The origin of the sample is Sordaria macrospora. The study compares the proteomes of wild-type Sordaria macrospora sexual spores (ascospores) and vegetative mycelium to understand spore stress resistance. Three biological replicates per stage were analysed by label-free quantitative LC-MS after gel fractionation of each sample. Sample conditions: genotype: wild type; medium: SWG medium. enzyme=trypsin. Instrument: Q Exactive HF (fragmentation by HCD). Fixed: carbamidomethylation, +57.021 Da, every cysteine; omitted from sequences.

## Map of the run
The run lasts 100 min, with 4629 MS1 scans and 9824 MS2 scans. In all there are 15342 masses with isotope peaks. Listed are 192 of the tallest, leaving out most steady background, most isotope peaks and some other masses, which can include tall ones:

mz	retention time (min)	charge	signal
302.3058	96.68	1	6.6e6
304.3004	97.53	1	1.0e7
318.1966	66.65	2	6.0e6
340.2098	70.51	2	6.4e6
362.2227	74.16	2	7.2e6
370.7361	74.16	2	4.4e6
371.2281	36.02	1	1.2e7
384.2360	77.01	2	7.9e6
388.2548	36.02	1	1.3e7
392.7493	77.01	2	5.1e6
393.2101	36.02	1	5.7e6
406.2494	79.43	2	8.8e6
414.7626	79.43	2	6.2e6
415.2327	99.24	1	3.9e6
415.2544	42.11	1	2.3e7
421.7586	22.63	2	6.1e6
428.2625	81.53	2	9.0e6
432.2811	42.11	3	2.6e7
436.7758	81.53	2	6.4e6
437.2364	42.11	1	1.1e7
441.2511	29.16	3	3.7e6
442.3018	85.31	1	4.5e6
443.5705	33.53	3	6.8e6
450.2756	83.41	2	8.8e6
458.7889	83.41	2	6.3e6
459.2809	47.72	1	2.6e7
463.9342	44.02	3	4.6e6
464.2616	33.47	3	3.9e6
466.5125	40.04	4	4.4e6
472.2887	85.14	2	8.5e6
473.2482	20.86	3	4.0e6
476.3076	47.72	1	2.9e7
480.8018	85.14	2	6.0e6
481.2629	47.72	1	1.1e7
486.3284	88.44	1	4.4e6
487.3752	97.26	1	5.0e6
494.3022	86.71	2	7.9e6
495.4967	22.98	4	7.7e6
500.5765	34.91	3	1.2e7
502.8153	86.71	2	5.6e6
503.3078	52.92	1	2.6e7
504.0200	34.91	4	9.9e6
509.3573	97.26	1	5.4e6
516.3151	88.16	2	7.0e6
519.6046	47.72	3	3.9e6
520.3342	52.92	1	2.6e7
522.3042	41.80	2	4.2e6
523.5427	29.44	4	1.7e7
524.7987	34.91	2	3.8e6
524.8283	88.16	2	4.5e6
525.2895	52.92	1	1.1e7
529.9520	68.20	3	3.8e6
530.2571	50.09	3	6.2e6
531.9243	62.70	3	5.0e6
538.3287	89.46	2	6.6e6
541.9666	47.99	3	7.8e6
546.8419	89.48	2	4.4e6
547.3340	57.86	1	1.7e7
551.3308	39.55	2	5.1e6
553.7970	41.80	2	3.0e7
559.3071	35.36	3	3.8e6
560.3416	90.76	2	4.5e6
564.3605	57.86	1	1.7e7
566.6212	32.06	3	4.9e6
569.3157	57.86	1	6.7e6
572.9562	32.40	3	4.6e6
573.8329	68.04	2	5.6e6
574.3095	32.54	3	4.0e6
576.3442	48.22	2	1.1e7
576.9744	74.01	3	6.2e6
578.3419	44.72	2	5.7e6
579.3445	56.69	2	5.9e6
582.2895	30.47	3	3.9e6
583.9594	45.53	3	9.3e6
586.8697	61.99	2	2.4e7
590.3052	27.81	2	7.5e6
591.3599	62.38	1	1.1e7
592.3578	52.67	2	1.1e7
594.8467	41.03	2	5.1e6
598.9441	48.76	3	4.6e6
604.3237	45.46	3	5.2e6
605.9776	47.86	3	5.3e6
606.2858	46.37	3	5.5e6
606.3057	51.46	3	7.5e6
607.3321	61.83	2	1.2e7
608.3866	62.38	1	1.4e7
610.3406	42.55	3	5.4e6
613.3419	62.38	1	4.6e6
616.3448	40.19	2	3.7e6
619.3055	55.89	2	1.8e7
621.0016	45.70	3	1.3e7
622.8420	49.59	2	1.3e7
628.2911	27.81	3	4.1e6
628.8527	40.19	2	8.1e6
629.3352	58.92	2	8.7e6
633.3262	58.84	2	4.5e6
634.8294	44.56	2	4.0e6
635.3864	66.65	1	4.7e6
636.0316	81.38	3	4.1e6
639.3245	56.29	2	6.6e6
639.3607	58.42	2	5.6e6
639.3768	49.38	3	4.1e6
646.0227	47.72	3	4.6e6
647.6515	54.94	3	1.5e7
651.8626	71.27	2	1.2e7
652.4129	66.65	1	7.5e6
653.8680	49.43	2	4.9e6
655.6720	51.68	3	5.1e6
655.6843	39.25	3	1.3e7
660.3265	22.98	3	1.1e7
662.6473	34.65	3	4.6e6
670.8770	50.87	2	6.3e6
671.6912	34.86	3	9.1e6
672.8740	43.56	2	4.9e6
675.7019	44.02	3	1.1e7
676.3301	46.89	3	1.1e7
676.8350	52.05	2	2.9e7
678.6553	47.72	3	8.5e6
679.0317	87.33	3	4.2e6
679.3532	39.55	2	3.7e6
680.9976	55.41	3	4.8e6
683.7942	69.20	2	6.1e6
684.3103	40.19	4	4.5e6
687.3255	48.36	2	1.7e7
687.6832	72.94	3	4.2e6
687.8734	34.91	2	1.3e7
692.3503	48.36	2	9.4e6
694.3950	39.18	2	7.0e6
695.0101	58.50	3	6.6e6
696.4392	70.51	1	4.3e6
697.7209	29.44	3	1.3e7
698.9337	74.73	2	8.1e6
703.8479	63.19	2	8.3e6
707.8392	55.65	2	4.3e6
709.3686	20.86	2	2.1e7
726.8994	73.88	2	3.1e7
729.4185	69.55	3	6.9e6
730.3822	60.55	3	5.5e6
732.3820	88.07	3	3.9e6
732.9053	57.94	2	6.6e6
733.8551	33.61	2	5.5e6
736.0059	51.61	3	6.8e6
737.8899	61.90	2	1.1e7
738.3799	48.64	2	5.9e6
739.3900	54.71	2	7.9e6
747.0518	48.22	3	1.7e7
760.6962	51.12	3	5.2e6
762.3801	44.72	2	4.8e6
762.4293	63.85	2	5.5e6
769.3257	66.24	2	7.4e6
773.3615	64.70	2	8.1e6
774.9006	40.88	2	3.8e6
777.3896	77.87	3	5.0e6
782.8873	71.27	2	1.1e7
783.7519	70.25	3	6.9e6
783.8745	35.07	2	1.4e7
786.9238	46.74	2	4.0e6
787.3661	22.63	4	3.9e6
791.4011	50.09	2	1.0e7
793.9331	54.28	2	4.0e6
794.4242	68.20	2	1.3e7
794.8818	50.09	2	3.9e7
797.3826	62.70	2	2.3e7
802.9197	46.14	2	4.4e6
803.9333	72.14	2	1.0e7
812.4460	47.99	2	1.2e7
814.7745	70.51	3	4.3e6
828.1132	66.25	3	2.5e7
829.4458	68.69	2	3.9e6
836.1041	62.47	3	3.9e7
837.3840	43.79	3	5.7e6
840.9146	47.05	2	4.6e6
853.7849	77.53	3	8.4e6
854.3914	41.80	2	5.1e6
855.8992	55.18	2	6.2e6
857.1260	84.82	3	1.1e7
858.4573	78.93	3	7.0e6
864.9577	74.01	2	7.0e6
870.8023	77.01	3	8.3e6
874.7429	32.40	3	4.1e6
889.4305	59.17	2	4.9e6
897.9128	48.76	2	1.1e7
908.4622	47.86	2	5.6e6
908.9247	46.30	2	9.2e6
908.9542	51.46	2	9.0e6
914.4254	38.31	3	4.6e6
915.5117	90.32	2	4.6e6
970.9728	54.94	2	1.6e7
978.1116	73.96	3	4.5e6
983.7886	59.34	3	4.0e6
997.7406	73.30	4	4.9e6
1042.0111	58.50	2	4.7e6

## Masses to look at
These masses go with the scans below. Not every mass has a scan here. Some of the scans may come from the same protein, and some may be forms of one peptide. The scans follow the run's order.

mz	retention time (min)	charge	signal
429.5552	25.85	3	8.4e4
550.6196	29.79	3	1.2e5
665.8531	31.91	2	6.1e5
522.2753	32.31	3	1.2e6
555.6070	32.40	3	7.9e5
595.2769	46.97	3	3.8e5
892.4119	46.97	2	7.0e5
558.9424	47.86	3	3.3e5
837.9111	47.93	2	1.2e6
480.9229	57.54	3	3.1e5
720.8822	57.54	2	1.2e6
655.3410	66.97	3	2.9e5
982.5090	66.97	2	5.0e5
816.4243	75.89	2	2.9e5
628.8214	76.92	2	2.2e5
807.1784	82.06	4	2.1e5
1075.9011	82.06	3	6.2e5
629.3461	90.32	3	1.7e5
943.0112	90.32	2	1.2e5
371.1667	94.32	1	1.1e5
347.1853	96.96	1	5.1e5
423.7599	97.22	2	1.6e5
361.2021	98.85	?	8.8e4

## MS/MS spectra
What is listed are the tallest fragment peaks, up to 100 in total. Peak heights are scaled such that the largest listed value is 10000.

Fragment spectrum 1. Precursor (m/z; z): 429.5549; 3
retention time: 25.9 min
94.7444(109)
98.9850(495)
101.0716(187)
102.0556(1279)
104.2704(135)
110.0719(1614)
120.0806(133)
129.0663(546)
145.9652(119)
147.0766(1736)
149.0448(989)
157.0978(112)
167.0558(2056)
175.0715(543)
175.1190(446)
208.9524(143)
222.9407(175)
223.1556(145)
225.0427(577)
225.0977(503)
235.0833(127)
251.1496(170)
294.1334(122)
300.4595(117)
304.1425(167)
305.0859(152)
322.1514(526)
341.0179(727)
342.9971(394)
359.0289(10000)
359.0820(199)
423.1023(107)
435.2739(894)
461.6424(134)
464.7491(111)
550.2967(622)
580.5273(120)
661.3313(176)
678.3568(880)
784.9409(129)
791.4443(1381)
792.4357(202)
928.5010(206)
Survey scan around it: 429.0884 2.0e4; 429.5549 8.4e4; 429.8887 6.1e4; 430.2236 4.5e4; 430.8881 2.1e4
What it could be:
1. SSPSHLQDFIR [almost certain]
From: Glutamine synthetase (SMACR_07837, A0A8S8ZSJ5)
Labelled peaks:
175.1190  y_1
435.2739  y_3
550.2967  y_4
678.3568  y_5
791.4443  y_6
928.5010  y_7
464.7491  y_7++
175.0715  b_2
661.3313  y_5-NH3
147.0766  a_2
304.1425  internal PSH-H2O
322.1514  internal PSH
101.0716  immonium Q
110.0719  immonium H
120.0806  immonium F

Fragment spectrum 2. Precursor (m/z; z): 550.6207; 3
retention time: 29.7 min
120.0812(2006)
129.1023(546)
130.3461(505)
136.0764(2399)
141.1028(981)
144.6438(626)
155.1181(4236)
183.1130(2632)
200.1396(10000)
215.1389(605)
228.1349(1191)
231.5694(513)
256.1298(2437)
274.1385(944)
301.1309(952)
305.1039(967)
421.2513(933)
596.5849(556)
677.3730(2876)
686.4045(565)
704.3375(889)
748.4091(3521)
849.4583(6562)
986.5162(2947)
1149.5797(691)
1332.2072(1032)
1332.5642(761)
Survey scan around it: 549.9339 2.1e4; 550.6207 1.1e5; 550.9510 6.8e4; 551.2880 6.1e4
What it could be:
1. NISSVYHTAGAQVFR [almost certain]
From: RFX-type winged-helix domain-containing protein (SMACR_06319, A0A8S8ZWJ4)
Labelled peaks:
421.2513  y_3
677.3730  y_6
748.4091  y_7
849.4583  y_8
986.5162  y_9
1149.5797  y_10
228.1349  b_2
200.1396  a_2
256.1298  internal SSV-H2O
274.1385  internal SSV
301.1309  internal YH
120.0812  immonium F
136.0764  immonium Y

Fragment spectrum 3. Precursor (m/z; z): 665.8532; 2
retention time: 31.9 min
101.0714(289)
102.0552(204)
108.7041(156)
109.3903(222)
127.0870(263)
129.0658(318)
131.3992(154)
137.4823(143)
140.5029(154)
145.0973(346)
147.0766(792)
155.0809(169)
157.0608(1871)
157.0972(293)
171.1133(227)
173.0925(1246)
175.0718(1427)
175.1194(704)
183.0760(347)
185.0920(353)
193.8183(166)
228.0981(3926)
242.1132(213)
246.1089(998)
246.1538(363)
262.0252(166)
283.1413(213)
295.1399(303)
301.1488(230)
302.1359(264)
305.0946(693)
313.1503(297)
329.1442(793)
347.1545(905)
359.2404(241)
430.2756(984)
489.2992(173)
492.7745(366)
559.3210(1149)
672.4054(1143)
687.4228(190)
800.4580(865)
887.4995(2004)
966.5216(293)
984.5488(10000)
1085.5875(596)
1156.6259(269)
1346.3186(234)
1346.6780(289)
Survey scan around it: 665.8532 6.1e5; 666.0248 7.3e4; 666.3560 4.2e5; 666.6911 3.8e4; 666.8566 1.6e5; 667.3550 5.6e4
What it could be:
1. SSATPSQLEALAR [almost certain]
From: Glutamine synthetase (SMACR_07837, A0A8S8ZSJ5)
Labelled peaks:
175.1194  y_1
246.1538  y_2
359.2404  y_3
430.2756  y_4
559.3210  y_5
672.4054  y_6
800.4580  y_7
887.4995  y_8
984.5488  y_9
492.7745  y_9++
1085.5875  y_10
1156.6259  y_11
175.0718  b_2
246.1089  b_3
347.1545  b_4
966.5216  y_9-H2O
157.0608  b_2-H2O
228.0981  b_3-H2O
329.1442  b_4-H2O
147.0766  a_2
145.0973  internal AT-CO
155.0809  internal AT-H2O
157.0972  internal PS-CO
173.0925  internal AT
185.0920  internal PS
295.1399  internal PSQ-H2O
313.1503  internal PSQ
101.0714  immonium Q
102.0552  immonium E

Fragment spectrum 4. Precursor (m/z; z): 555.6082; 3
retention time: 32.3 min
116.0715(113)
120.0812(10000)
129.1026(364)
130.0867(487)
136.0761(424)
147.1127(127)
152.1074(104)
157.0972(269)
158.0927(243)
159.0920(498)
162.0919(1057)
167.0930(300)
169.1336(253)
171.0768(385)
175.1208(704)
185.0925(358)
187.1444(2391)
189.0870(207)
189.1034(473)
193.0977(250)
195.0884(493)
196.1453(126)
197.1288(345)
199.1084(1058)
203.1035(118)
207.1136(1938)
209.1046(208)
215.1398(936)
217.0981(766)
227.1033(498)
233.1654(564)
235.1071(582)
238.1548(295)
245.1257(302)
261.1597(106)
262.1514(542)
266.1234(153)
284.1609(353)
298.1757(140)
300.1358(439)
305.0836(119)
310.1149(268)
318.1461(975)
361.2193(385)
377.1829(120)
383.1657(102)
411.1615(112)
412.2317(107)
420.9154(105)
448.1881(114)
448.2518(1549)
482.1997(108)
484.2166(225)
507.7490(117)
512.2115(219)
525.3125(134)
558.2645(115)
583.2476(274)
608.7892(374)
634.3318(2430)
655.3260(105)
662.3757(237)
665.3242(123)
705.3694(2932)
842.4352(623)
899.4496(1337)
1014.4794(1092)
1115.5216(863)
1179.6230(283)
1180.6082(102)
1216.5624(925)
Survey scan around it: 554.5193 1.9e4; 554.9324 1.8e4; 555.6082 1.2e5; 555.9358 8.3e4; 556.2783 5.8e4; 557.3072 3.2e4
What it could be:
1. FSTLTTDGHAWSVSR [almost certain]
From: Glutamine synthetase (SMACR_07837, A0A8S8ZSJ5)
Labelled peaks:
175.1208  y_1
262.1514  y_2
361.2193  y_3
448.2518  y_4
634.3318  y_5
705.3694  y_6
842.4352  y_7
899.4496  y_8
1014.4794  y_9
507.7490  y_9++
1115.5216  y_10
558.2645  y_10++
1216.5624  y_11
608.7892  y_11++
665.3242  y_12++
235.1071  b_2
158.0927  y_1-NH3
245.1257  y_2-NH3
217.0981  b_2-H2O
318.1461  b_3-H2O
207.1136  a_2
167.0930  internal GH-CO
171.0768  internal ST-H2O
185.0925  internal TT-H2O
187.1444  internal TL-CO
189.0870  internal ST
195.0884  internal GH
197.1288  internal TL-H2O
203.1035  internal TT
209.1046  internal HA
215.1398  internal TL
266.1234  internal GHA
310.1149  internal DGH
411.1615  internal TDGH
120.0812  immonium F
159.0920  immonium W

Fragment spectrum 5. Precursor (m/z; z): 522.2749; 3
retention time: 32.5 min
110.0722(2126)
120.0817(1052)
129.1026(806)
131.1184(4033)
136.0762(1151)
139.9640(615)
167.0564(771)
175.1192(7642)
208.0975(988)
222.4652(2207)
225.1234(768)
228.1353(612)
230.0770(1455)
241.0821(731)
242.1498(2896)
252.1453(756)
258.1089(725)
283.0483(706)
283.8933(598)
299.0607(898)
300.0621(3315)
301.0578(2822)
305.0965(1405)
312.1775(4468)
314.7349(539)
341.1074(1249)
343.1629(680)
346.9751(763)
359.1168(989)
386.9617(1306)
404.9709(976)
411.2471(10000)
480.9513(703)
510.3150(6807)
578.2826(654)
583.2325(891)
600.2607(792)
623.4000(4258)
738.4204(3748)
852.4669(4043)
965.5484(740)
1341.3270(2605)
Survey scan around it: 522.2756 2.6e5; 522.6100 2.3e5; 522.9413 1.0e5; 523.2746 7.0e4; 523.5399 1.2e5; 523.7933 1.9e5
What it could be:
1. LQEDNLNDLVVHR [almost certain]
From: Glutamine synthetase (SMACR_07837, A0A8S8ZSJ5)
Labelled peaks:
175.1192  y_1
312.1775  y_2
411.2471  y_3
510.3150  y_4
623.4000  y_5
738.4204  y_6
852.4669  y_7
965.5484  y_8
242.1498  b_2
600.2607  b_5
225.1234  b_2-NH3
583.2325  b_5-NH3
228.1353  internal NL
230.0770  internal DN
258.1089  internal QE
341.1074  internal EDN-H2O
343.1629  internal DNL
359.1168  internal EDN
110.0722  immonium H

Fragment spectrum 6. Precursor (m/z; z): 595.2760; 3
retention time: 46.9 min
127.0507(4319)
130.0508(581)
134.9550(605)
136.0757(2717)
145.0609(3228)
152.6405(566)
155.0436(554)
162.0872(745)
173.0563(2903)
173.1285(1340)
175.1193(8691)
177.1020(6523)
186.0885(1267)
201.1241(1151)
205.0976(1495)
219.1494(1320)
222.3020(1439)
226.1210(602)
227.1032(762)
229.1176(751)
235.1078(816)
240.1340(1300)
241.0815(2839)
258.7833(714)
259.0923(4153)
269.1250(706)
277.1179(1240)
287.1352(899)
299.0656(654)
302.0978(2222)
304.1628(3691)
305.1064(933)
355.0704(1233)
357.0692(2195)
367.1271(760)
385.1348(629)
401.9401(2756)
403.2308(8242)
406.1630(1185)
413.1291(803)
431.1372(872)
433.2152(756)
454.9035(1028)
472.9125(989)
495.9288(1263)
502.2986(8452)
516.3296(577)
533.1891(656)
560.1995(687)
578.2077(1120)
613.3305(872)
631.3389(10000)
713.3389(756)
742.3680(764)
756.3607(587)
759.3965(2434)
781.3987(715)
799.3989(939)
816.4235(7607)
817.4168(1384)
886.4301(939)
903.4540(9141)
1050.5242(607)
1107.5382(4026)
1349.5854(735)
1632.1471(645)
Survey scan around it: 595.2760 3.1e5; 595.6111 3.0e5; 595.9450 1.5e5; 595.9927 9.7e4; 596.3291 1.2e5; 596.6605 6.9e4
What it could be:
1. GDEEFVGFSGQEVVER [almost certain]
From: Glutamine synthetase (SMACR_07837, A0A8S8ZSJ5)
Labelled peaks:
175.1193  y_1
304.1628  y_2
403.2308  y_3
502.2986  y_4
631.3389  y_5
759.3965  y_6
816.4235  y_7
903.4540  y_8
1050.5242  y_9
1107.5382  y_10
173.0563  b_2
302.0978  b_3
431.1372  b_4
578.2077  b_5
287.1352  y_2-NH3
613.3305  y_5-H2O
742.3680  y_6-NH3
799.3989  y_7-NH3
886.4301  y_8-NH3
155.0436  b_2-H2O
413.1291  b_4-H2O
560.1995  b_5-H2O
145.0609  a_2
177.1020  internal GF-CO
186.0885  internal GQ
201.1241  internal EV-CO
205.0976  internal GF
229.1176  internal EV
235.1078  internal FS
241.0815  internal EE-H2O
259.0923  internal EE
277.1179  internal EF
406.1630  internal EEF

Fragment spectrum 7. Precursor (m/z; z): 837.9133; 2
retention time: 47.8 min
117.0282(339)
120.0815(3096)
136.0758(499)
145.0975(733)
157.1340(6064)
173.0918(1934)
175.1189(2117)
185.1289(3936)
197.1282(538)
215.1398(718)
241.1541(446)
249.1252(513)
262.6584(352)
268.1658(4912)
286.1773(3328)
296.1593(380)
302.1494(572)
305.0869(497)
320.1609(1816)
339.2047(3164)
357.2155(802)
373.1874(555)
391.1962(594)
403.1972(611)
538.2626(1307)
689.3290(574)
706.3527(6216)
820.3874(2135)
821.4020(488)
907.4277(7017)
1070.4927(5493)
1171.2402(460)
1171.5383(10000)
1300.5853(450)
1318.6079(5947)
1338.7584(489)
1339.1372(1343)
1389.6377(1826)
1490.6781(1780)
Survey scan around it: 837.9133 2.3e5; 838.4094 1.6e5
What it could be:
1. AITAFTYSNPASFER [almost certain]
From: Glutamine synthetase (SMACR_07837, A0A8S8ZSJ5)
Labelled peaks:
175.1189  y_1
538.2626  y_4
706.3527  y_6
907.4277  y_8
1070.4927  y_9
1171.5383  y_10
1318.6079  y_11
1389.6377  y_12
185.1289  b_2
286.1773  b_3
357.2155  b_4
689.3290  y_6-NH3
268.1658  b_3-H2O
339.2047  b_4-H2O
157.1340  a_2
145.0975  internal TA-CO
173.0918  internal TA
197.1282  internal IT-H2O
215.1398  internal IT
249.1252  internal FT
302.1494  internal TAF-H2O
320.1609  internal TAF
403.1972  internal PASF
120.0815  immonium F
136.0758  immonium Y

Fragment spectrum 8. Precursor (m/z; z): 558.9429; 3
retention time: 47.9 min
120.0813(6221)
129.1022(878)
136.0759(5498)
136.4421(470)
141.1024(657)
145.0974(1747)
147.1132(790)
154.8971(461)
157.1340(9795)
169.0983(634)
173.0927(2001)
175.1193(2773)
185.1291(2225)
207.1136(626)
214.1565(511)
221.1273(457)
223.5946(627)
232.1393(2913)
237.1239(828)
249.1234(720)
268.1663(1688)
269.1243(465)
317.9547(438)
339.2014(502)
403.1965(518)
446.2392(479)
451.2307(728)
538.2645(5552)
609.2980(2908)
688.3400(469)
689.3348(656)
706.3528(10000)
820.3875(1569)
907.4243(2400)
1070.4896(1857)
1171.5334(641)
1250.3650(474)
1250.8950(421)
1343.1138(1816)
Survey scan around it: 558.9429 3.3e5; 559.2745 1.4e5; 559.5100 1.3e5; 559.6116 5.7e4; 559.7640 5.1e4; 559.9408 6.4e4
Same neutral mass as scan 7, at another charge and at about the same time. Recurring here: that scan's b_2, y_1, y_4, y_6, y_8, y_9 and y_10.
What it could be:
1. AITAFTYSNPASFER [almost certain]
From: Glutamine synthetase (SMACR_07837, A0A8S8ZSJ5)
Labelled peaks:
175.1193  y_1
451.2307  y_3
538.2645  y_4
609.2980  y_5
706.3528  y_6
820.3875  y_7
907.4243  y_8
1070.4896  y_9
1171.5334  y_10
185.1291  b_2
688.3400  y_6-H2O
689.3348  y_6-NH3
268.1663  b_3-H2O
339.2014  b_4-H2O
157.1340  a_2
141.1024  internal PA-CO
145.0974  internal TA-CO
169.0983  internal PA
173.0927  internal TA
221.1273  internal FT-CO
249.1234  internal FT
403.1965  internal PASF
120.0813  immonium F
136.0759  immonium Y

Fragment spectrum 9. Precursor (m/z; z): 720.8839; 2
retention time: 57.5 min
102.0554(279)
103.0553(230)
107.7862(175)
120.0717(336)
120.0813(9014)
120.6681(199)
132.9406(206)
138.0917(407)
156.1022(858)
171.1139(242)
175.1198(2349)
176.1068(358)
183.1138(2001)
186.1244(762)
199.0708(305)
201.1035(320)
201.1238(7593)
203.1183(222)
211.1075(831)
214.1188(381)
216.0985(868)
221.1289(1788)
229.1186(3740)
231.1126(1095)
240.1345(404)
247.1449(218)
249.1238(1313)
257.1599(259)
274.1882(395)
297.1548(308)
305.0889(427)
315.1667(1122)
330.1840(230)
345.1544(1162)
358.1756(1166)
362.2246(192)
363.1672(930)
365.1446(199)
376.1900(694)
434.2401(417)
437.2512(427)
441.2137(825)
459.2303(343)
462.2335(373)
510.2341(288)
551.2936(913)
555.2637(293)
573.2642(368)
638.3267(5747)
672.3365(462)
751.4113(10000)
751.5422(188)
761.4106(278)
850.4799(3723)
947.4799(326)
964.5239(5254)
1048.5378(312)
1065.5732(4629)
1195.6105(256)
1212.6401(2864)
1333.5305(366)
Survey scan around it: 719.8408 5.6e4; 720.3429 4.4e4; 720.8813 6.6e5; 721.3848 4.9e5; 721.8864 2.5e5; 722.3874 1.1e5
What it could be:
1. EVFTNVLSNYVR [highly likely]
From: Glutamine synthetase (SMACR_07837, A0A8S8ZSJ5)
Labelled peaks:
175.1198  y_1
274.1882  y_2
437.2512  y_3
551.2936  y_4
638.3267  y_5
751.4113  y_6
850.4799  y_7
964.5239  y_8
1065.5732  y_9
1212.6401  y_10
229.1186  b_2
376.1900  b_3
257.1599  y_2-NH3
1048.5378  y_9-NH3
1195.6105  y_10-NH3
211.1075  b_2-H2O
358.1756  b_3-H2O
573.2642  b_5-H2O
672.3365  b_6-H2O
102.0554  a_1
201.1238  a_2
186.1244  internal NV-CO
214.1188  internal NV
216.0985  internal TN
221.1289  internal FT-CO
231.1126  internal FT-H2O
247.1449  internal VF
249.1238  internal FT
297.1548  internal TNV-H2O
315.1667  internal TNV
345.1544  internal FTN-H2O
363.1672  internal FTN
365.1446  internal SNY
462.2335  internal VFTN
120.0813  immonium F

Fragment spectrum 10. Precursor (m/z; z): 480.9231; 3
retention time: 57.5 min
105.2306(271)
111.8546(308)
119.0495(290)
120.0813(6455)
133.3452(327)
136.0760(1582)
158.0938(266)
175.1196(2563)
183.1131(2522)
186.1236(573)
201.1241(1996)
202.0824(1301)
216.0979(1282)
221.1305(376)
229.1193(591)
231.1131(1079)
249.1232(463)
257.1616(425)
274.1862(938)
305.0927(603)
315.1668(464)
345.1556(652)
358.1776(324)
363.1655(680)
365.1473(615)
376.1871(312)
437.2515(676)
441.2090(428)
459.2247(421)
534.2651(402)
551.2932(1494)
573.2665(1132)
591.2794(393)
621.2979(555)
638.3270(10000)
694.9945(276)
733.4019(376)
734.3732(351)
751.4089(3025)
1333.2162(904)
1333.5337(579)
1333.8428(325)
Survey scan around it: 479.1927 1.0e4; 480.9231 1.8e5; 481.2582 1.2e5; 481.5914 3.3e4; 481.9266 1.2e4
Same neutral mass as scan 9, in a different charge state and at about the same time. The peaks in common include scan 9's b_2, b_3, y_1, y_2, y_3, y_4, y_5 and y_6.
What it could be:
1. EVFTNVLSNYVR [almost certain]
From: Glutamine synthetase (SMACR_07837, A0A8S8ZSJ5)
Labelled peaks:
175.1196  y_1
274.1862  y_2
437.2515  y_3
551.2932  y_4
638.3270  y_5
751.4089  y_6
229.1193  b_2
376.1871  b_3
591.2794  b_5
158.0938  y_1-NH3
257.1616  y_2-NH3
534.2651  y_4-NH3
621.2979  y_5-NH3
733.4019  y_6-H2O
358.1776  b_3-H2O
459.2247  b_4-H2O
573.2665  b_5-H2O
201.1241  a_2
202.0824  internal SN
216.0979  internal TN
221.1305  internal FT-CO
231.1131  internal FT-H2O
249.1232  internal FT
315.1668  internal TNV
345.1556  internal FTN-H2O
363.1655  internal FTN
365.1473  internal SNY
120.0813  immonium F
136.0760  immonium Y

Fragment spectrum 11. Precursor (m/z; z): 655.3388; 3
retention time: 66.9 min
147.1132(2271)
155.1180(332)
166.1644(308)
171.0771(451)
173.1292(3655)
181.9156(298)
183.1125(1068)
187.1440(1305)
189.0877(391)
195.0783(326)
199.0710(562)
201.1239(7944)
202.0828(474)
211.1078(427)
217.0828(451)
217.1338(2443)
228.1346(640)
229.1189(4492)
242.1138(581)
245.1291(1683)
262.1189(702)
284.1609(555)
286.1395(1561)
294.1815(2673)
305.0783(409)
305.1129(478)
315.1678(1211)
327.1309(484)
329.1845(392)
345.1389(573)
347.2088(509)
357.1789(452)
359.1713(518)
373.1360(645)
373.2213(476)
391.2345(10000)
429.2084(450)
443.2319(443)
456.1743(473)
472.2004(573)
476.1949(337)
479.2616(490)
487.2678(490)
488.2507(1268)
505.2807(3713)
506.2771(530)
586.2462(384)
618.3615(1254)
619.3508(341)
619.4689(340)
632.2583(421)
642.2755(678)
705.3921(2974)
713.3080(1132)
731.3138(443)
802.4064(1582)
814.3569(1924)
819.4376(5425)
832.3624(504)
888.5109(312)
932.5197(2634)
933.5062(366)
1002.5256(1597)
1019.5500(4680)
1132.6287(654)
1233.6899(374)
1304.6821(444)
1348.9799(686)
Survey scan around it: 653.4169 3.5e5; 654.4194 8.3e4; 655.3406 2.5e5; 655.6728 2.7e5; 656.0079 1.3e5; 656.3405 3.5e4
What it could be:
1. VEGADTSATLSLNSLNPFK [almost certain]
From: Glutamine synthetase (SMACR_07837, A0A8S8ZSJ5)
Labelled peaks:
147.1132  y_1
294.1815  y_2
391.2345  y_3
505.2807  y_4
618.3615  y_5
705.3921  y_6
819.4376  y_7
932.5197  y_8
1019.5500  y_9
1132.6287  y_10
1233.6899  y_11
229.1189  b_2
286.1395  b_3
357.1789  b_4
472.2004  b_5
731.3138  b_8
832.3624  b_9
373.2213  y_3-H2O
487.2678  y_4-H2O
488.2507  y_4-NH3
802.4064  y_7-NH3
1002.5256  y_9-NH3
211.1078  b_2-H2O
642.2755  b_7-H2O
713.3080  b_8-H2O
814.3569  b_9-H2O
201.1239  a_2
329.1845  a_4
171.0771  internal TS-H2O
189.0877  internal TS
199.0710  internal DT-H2O
202.0828  internal NS
217.0828  internal DT
217.1338  internal PF-CO
228.1346  internal LN
245.1291  internal PF
315.1678  internal SLN
345.1389  internal GADT
359.1713  internal NPF
373.1360  internal EGAD
429.2084  internal NSLN

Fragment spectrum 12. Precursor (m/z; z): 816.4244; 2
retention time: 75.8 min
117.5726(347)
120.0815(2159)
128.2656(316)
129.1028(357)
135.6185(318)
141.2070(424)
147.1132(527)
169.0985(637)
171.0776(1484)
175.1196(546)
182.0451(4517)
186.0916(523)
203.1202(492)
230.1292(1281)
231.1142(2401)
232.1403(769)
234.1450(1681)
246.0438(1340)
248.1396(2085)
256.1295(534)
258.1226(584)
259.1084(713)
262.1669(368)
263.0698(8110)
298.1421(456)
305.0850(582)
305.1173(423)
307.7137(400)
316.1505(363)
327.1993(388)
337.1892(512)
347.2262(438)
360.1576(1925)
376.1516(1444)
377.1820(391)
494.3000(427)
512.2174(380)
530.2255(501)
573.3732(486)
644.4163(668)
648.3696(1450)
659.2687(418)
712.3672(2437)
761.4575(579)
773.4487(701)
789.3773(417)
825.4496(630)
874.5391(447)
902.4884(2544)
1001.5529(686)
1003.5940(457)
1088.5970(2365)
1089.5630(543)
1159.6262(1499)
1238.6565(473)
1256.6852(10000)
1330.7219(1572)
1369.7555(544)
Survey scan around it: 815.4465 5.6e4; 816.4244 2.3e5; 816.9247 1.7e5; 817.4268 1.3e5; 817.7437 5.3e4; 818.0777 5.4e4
What it could be:
1. DM[Oxidation]LPASVEEALTALR [almost certain]
From: Glutamine synthetase (SMACR_07837, A0A8S8ZSJ5)
Labelled peaks:
175.1196  y_1
573.3732  y_5
644.4163  y_6
773.4487  y_7
902.4884  y_8
1001.5529  y_9
1088.5970  y_10
1159.6262  y_11
1256.6852  y_12
1369.7555  y_13
263.0698  b_2
376.1516  b_3
1238.6565  y_12-H2O
169.0985  internal PA
256.1295  internal PAS
316.1505  internal SVE

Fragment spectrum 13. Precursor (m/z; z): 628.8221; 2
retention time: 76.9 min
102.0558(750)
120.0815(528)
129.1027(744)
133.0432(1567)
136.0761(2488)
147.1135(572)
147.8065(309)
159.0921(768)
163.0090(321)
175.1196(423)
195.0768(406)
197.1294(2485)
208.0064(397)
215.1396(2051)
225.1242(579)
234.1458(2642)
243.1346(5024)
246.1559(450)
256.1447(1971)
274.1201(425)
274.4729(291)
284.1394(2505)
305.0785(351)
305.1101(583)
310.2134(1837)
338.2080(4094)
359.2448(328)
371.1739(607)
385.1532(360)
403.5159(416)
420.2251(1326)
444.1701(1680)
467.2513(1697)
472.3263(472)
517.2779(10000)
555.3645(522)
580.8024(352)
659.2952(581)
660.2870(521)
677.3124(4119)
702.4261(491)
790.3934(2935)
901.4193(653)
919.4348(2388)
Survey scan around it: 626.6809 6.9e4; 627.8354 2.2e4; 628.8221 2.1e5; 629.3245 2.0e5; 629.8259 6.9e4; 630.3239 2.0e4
What it could be:
1. [Gln->pyro-Glu]-QIIELCPWSK [almost certain]
From: Glutamine synthetase (SMACR_07837, A0A8S8ZSJ5)
Labelled peaks:
147.1135  y_1
234.1458  y_2
420.2251  y_3
517.2779  y_4
677.3124  y_5
790.3934  y_6
919.4348  y_7
225.1242  b_2
338.2080  b_3
467.2513  b_4
129.1027  y_1-H2O
659.2952  y_5-H2O
660.2870  y_5-NH3
901.4193  y_7-H2O
197.1294  a_2
310.2134  a_3
215.1396  internal IE-CO
243.1346  internal IE
256.1447  internal PW-CO
274.1201  internal LC
284.1394  internal PW
371.1739  internal LCP
444.1701  internal CPW
102.0558  immonium E
133.0432  immonium C(cam)
159.0921  immonium W

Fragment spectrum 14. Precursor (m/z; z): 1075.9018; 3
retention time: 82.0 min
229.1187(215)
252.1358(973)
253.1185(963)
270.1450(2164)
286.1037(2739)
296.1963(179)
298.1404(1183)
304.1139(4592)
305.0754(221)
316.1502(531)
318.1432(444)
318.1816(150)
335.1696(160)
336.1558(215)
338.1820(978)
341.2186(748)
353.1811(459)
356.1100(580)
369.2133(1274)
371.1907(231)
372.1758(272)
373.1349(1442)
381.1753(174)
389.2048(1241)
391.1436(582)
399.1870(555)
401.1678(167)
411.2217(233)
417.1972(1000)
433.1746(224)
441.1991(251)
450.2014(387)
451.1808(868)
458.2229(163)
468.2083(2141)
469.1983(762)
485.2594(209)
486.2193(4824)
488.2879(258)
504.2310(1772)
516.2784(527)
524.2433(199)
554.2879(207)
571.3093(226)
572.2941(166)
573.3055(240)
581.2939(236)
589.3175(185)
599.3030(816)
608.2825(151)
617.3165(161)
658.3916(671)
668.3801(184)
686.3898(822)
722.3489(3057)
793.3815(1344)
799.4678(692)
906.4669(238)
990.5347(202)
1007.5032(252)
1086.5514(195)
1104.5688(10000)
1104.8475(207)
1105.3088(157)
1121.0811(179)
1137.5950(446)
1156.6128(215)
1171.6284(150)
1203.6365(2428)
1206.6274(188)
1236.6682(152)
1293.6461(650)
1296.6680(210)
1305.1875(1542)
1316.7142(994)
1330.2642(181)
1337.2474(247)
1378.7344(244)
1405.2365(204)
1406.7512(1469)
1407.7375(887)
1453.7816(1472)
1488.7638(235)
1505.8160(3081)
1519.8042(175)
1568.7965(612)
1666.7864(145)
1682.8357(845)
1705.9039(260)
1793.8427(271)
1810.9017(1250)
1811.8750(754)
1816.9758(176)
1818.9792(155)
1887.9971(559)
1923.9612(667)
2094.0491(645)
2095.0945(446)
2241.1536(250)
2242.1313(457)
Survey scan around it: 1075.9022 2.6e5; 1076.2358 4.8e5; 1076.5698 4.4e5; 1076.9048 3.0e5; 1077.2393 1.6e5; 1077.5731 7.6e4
What it could be:
1. STDISIPTAVFGLIQNDHLVPTLAPTGEYR [almost certain]
From: Glutamine synthetase (SMACR_07837, A0A8S8ZSJ5)
Labelled peaks:
338.1820  y_2
524.2433  y_4
722.3489  y_6
793.3815  y_7
906.4669  y_8
1007.5032  y_9
1104.5688  y_10
1203.6365  y_11
1316.7142  y_12
1453.7816  y_13
1568.7965  y_14
1682.8357  y_15
1810.9017  y_16
1923.9612  y_17
2241.1536  y_20
1121.0811  y_20++
1305.1875  y_24++
1405.2365  y_26++
304.1139  b_3
417.1972  b_4
504.2310  b_5
617.3165  b_6
450.2014  y_3-NH3
1086.5514  y_10-H2O
1296.6680  y_24-NH3++
286.1037  b_3-H2O
399.1870  b_4-H2O
486.2193  b_5-H2O
599.3030  b_6-H2O
389.2048  a_4
589.3175  a_6
229.1187  internal DI
252.1358  internal PTA-H2O
270.1450  internal PTA
298.1404  internal DIS-H2O
316.1502  internal DIS
318.1816  internal AVF
369.2133  internal PTAV
451.1808  internal TGEY
516.2784  internal PTAVF
573.3055  internal PTAVFG

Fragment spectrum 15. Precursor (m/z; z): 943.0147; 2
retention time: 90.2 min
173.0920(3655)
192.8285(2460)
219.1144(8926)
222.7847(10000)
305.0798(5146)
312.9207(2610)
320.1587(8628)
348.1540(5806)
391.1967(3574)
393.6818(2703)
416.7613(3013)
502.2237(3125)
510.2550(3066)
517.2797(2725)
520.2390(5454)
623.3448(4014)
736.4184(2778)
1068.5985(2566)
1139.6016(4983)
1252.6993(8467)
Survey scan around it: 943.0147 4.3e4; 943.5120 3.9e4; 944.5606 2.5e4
What it could be:
1. TAFAEIIANFALLDFTK [almost certain]
From: Glutamine synthetase (SMACR_07837, A0A8S8ZSJ5)
Labelled peaks:
510.2550  y_4
623.3448  y_5
736.4184  y_6
1139.6016  y_10
1252.6993  y_11
173.0920  b_2
320.1587  b_3
391.1967  b_4
520.2390  b_5
502.2237  b_5-H2O
219.1144  internal AF
348.1540  internal FAE

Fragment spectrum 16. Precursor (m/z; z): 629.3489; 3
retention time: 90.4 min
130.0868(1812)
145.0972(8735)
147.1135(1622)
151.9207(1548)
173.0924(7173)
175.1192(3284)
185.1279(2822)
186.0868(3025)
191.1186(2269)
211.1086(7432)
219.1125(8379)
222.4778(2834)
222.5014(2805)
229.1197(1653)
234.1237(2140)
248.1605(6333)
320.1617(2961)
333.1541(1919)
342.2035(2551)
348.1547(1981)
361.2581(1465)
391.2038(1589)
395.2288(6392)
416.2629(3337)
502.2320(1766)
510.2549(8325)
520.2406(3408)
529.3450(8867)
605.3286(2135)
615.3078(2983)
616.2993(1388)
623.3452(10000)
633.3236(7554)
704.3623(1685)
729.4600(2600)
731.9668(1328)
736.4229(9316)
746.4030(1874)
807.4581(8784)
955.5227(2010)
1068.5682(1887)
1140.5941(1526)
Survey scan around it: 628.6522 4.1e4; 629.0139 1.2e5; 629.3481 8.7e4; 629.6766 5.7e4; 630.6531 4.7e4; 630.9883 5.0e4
What it could be:
1. TAFAEIIANFALLDFTK with an M+1 precursor [highly likely]
From: Glutamine synthetase (SMACR_07837, A0A8S8ZSJ5)
Labelled peaks:
147.1135  y_1
248.1605  y_2
395.2288  y_3
510.2549  y_4
623.3452  y_5
736.4229  y_6
807.4581  y_7
1068.5682  y_9
173.0924  b_2
320.1617  b_3
391.2038  b_4
520.2406  b_5
633.3236  b_6
746.4030  b_7
130.0868  y_1-NH3
605.3286  y_5-H2O
502.2320  b_5-H2O
615.3078  b_6-H2O
145.0972  a_2
185.1279  internal IA
186.0868  internal AN
191.1186  internal AF-CO
219.1125  internal AF
229.1197  internal LD
333.1541  internal ANF
342.2035  internal LLD
348.1547  internal FAE

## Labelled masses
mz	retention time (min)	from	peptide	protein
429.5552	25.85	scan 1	SSPSHLQDFIR	Glutamine synthetase (A0A8S8ZSJ5)
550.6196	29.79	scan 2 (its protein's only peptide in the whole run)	NISSVYHTAGAQVFR	RFX-type winged-helix domain-containing protein (A0A8S8ZWJ4) (rests on one peptide)
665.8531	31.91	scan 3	SSATPSQLEALAR	Glutamine synthetase (A0A8S8ZSJ5)
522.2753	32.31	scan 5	LQEDNLNDLVVHR	Glutamine synthetase (A0A8S8ZSJ5)
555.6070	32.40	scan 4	FSTLTTDGHAWSVSR	Glutamine synthetase (A0A8S8ZSJ5)
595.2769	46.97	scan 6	GDEEFVGFSGQEVVER	Glutamine synthetase (A0A8S8ZSJ5)
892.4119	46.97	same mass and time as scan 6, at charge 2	GDEEFVGFSGQEVVER	Glutamine synthetase (A0A8S8ZSJ5)
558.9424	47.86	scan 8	AITAFTYSNPASFER	Glutamine synthetase (A0A8S8ZSJ5)
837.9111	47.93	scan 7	AITAFTYSNPASFER	Glutamine synthetase (A0A8S8ZSJ5)
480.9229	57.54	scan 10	EVFTNVLSNYVR	Glutamine synthetase (A0A8S8ZSJ5)
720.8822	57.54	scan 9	EVFTNVLSNYVR	Glutamine synthetase (A0A8S8ZSJ5)
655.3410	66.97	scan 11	VEGADTSATLSLNSLNPFK	Glutamine synthetase (A0A8S8ZSJ5)
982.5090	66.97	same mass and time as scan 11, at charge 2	VEGADTSATLSLNSLNPFK	Glutamine synthetase (A0A8S8ZSJ5)
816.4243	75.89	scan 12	DM[Oxidation]LPASVEEALTALR	Glutamine synthetase (A0A8S8ZSJ5)
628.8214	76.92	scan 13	[Gln->pyro-Glu]-QIIELCPWSK	Glutamine synthetase (A0A8S8ZSJ5)
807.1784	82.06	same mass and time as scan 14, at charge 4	STDISIPTAVFGLIQNDHLVPTLAPTGEYR	Glutamine synthetase (A0A8S8ZSJ5)
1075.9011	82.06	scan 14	STDISIPTAVFGLIQNDHLVPTLAPTGEYR	Glutamine synthetase (A0A8S8ZSJ5)
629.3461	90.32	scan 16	TAFAEIIANFALLDFTK with an M+1 precursor	Glutamine synthetase (A0A8S8ZSJ5)
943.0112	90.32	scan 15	TAFAEIIANFALLDFTK	Glutamine synthetase (A0A8S8ZSJ5)
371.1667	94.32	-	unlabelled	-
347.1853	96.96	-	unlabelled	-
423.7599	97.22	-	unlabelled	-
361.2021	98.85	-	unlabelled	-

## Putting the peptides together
- Scans 1, 3, 4, 5, 6, 7, 8, 9, 10, 11, 12, 13, 14, 15 and 16: 12 peptides of Glutamine synthetase (SMACR_07837, A0A8S8ZSJ5). These scans cover residues 10-22, 224-253, 285-295, 347-356, 379-390, 485-514, 581-599, 611-625, 741-755 and 842-872 of its 900 residues.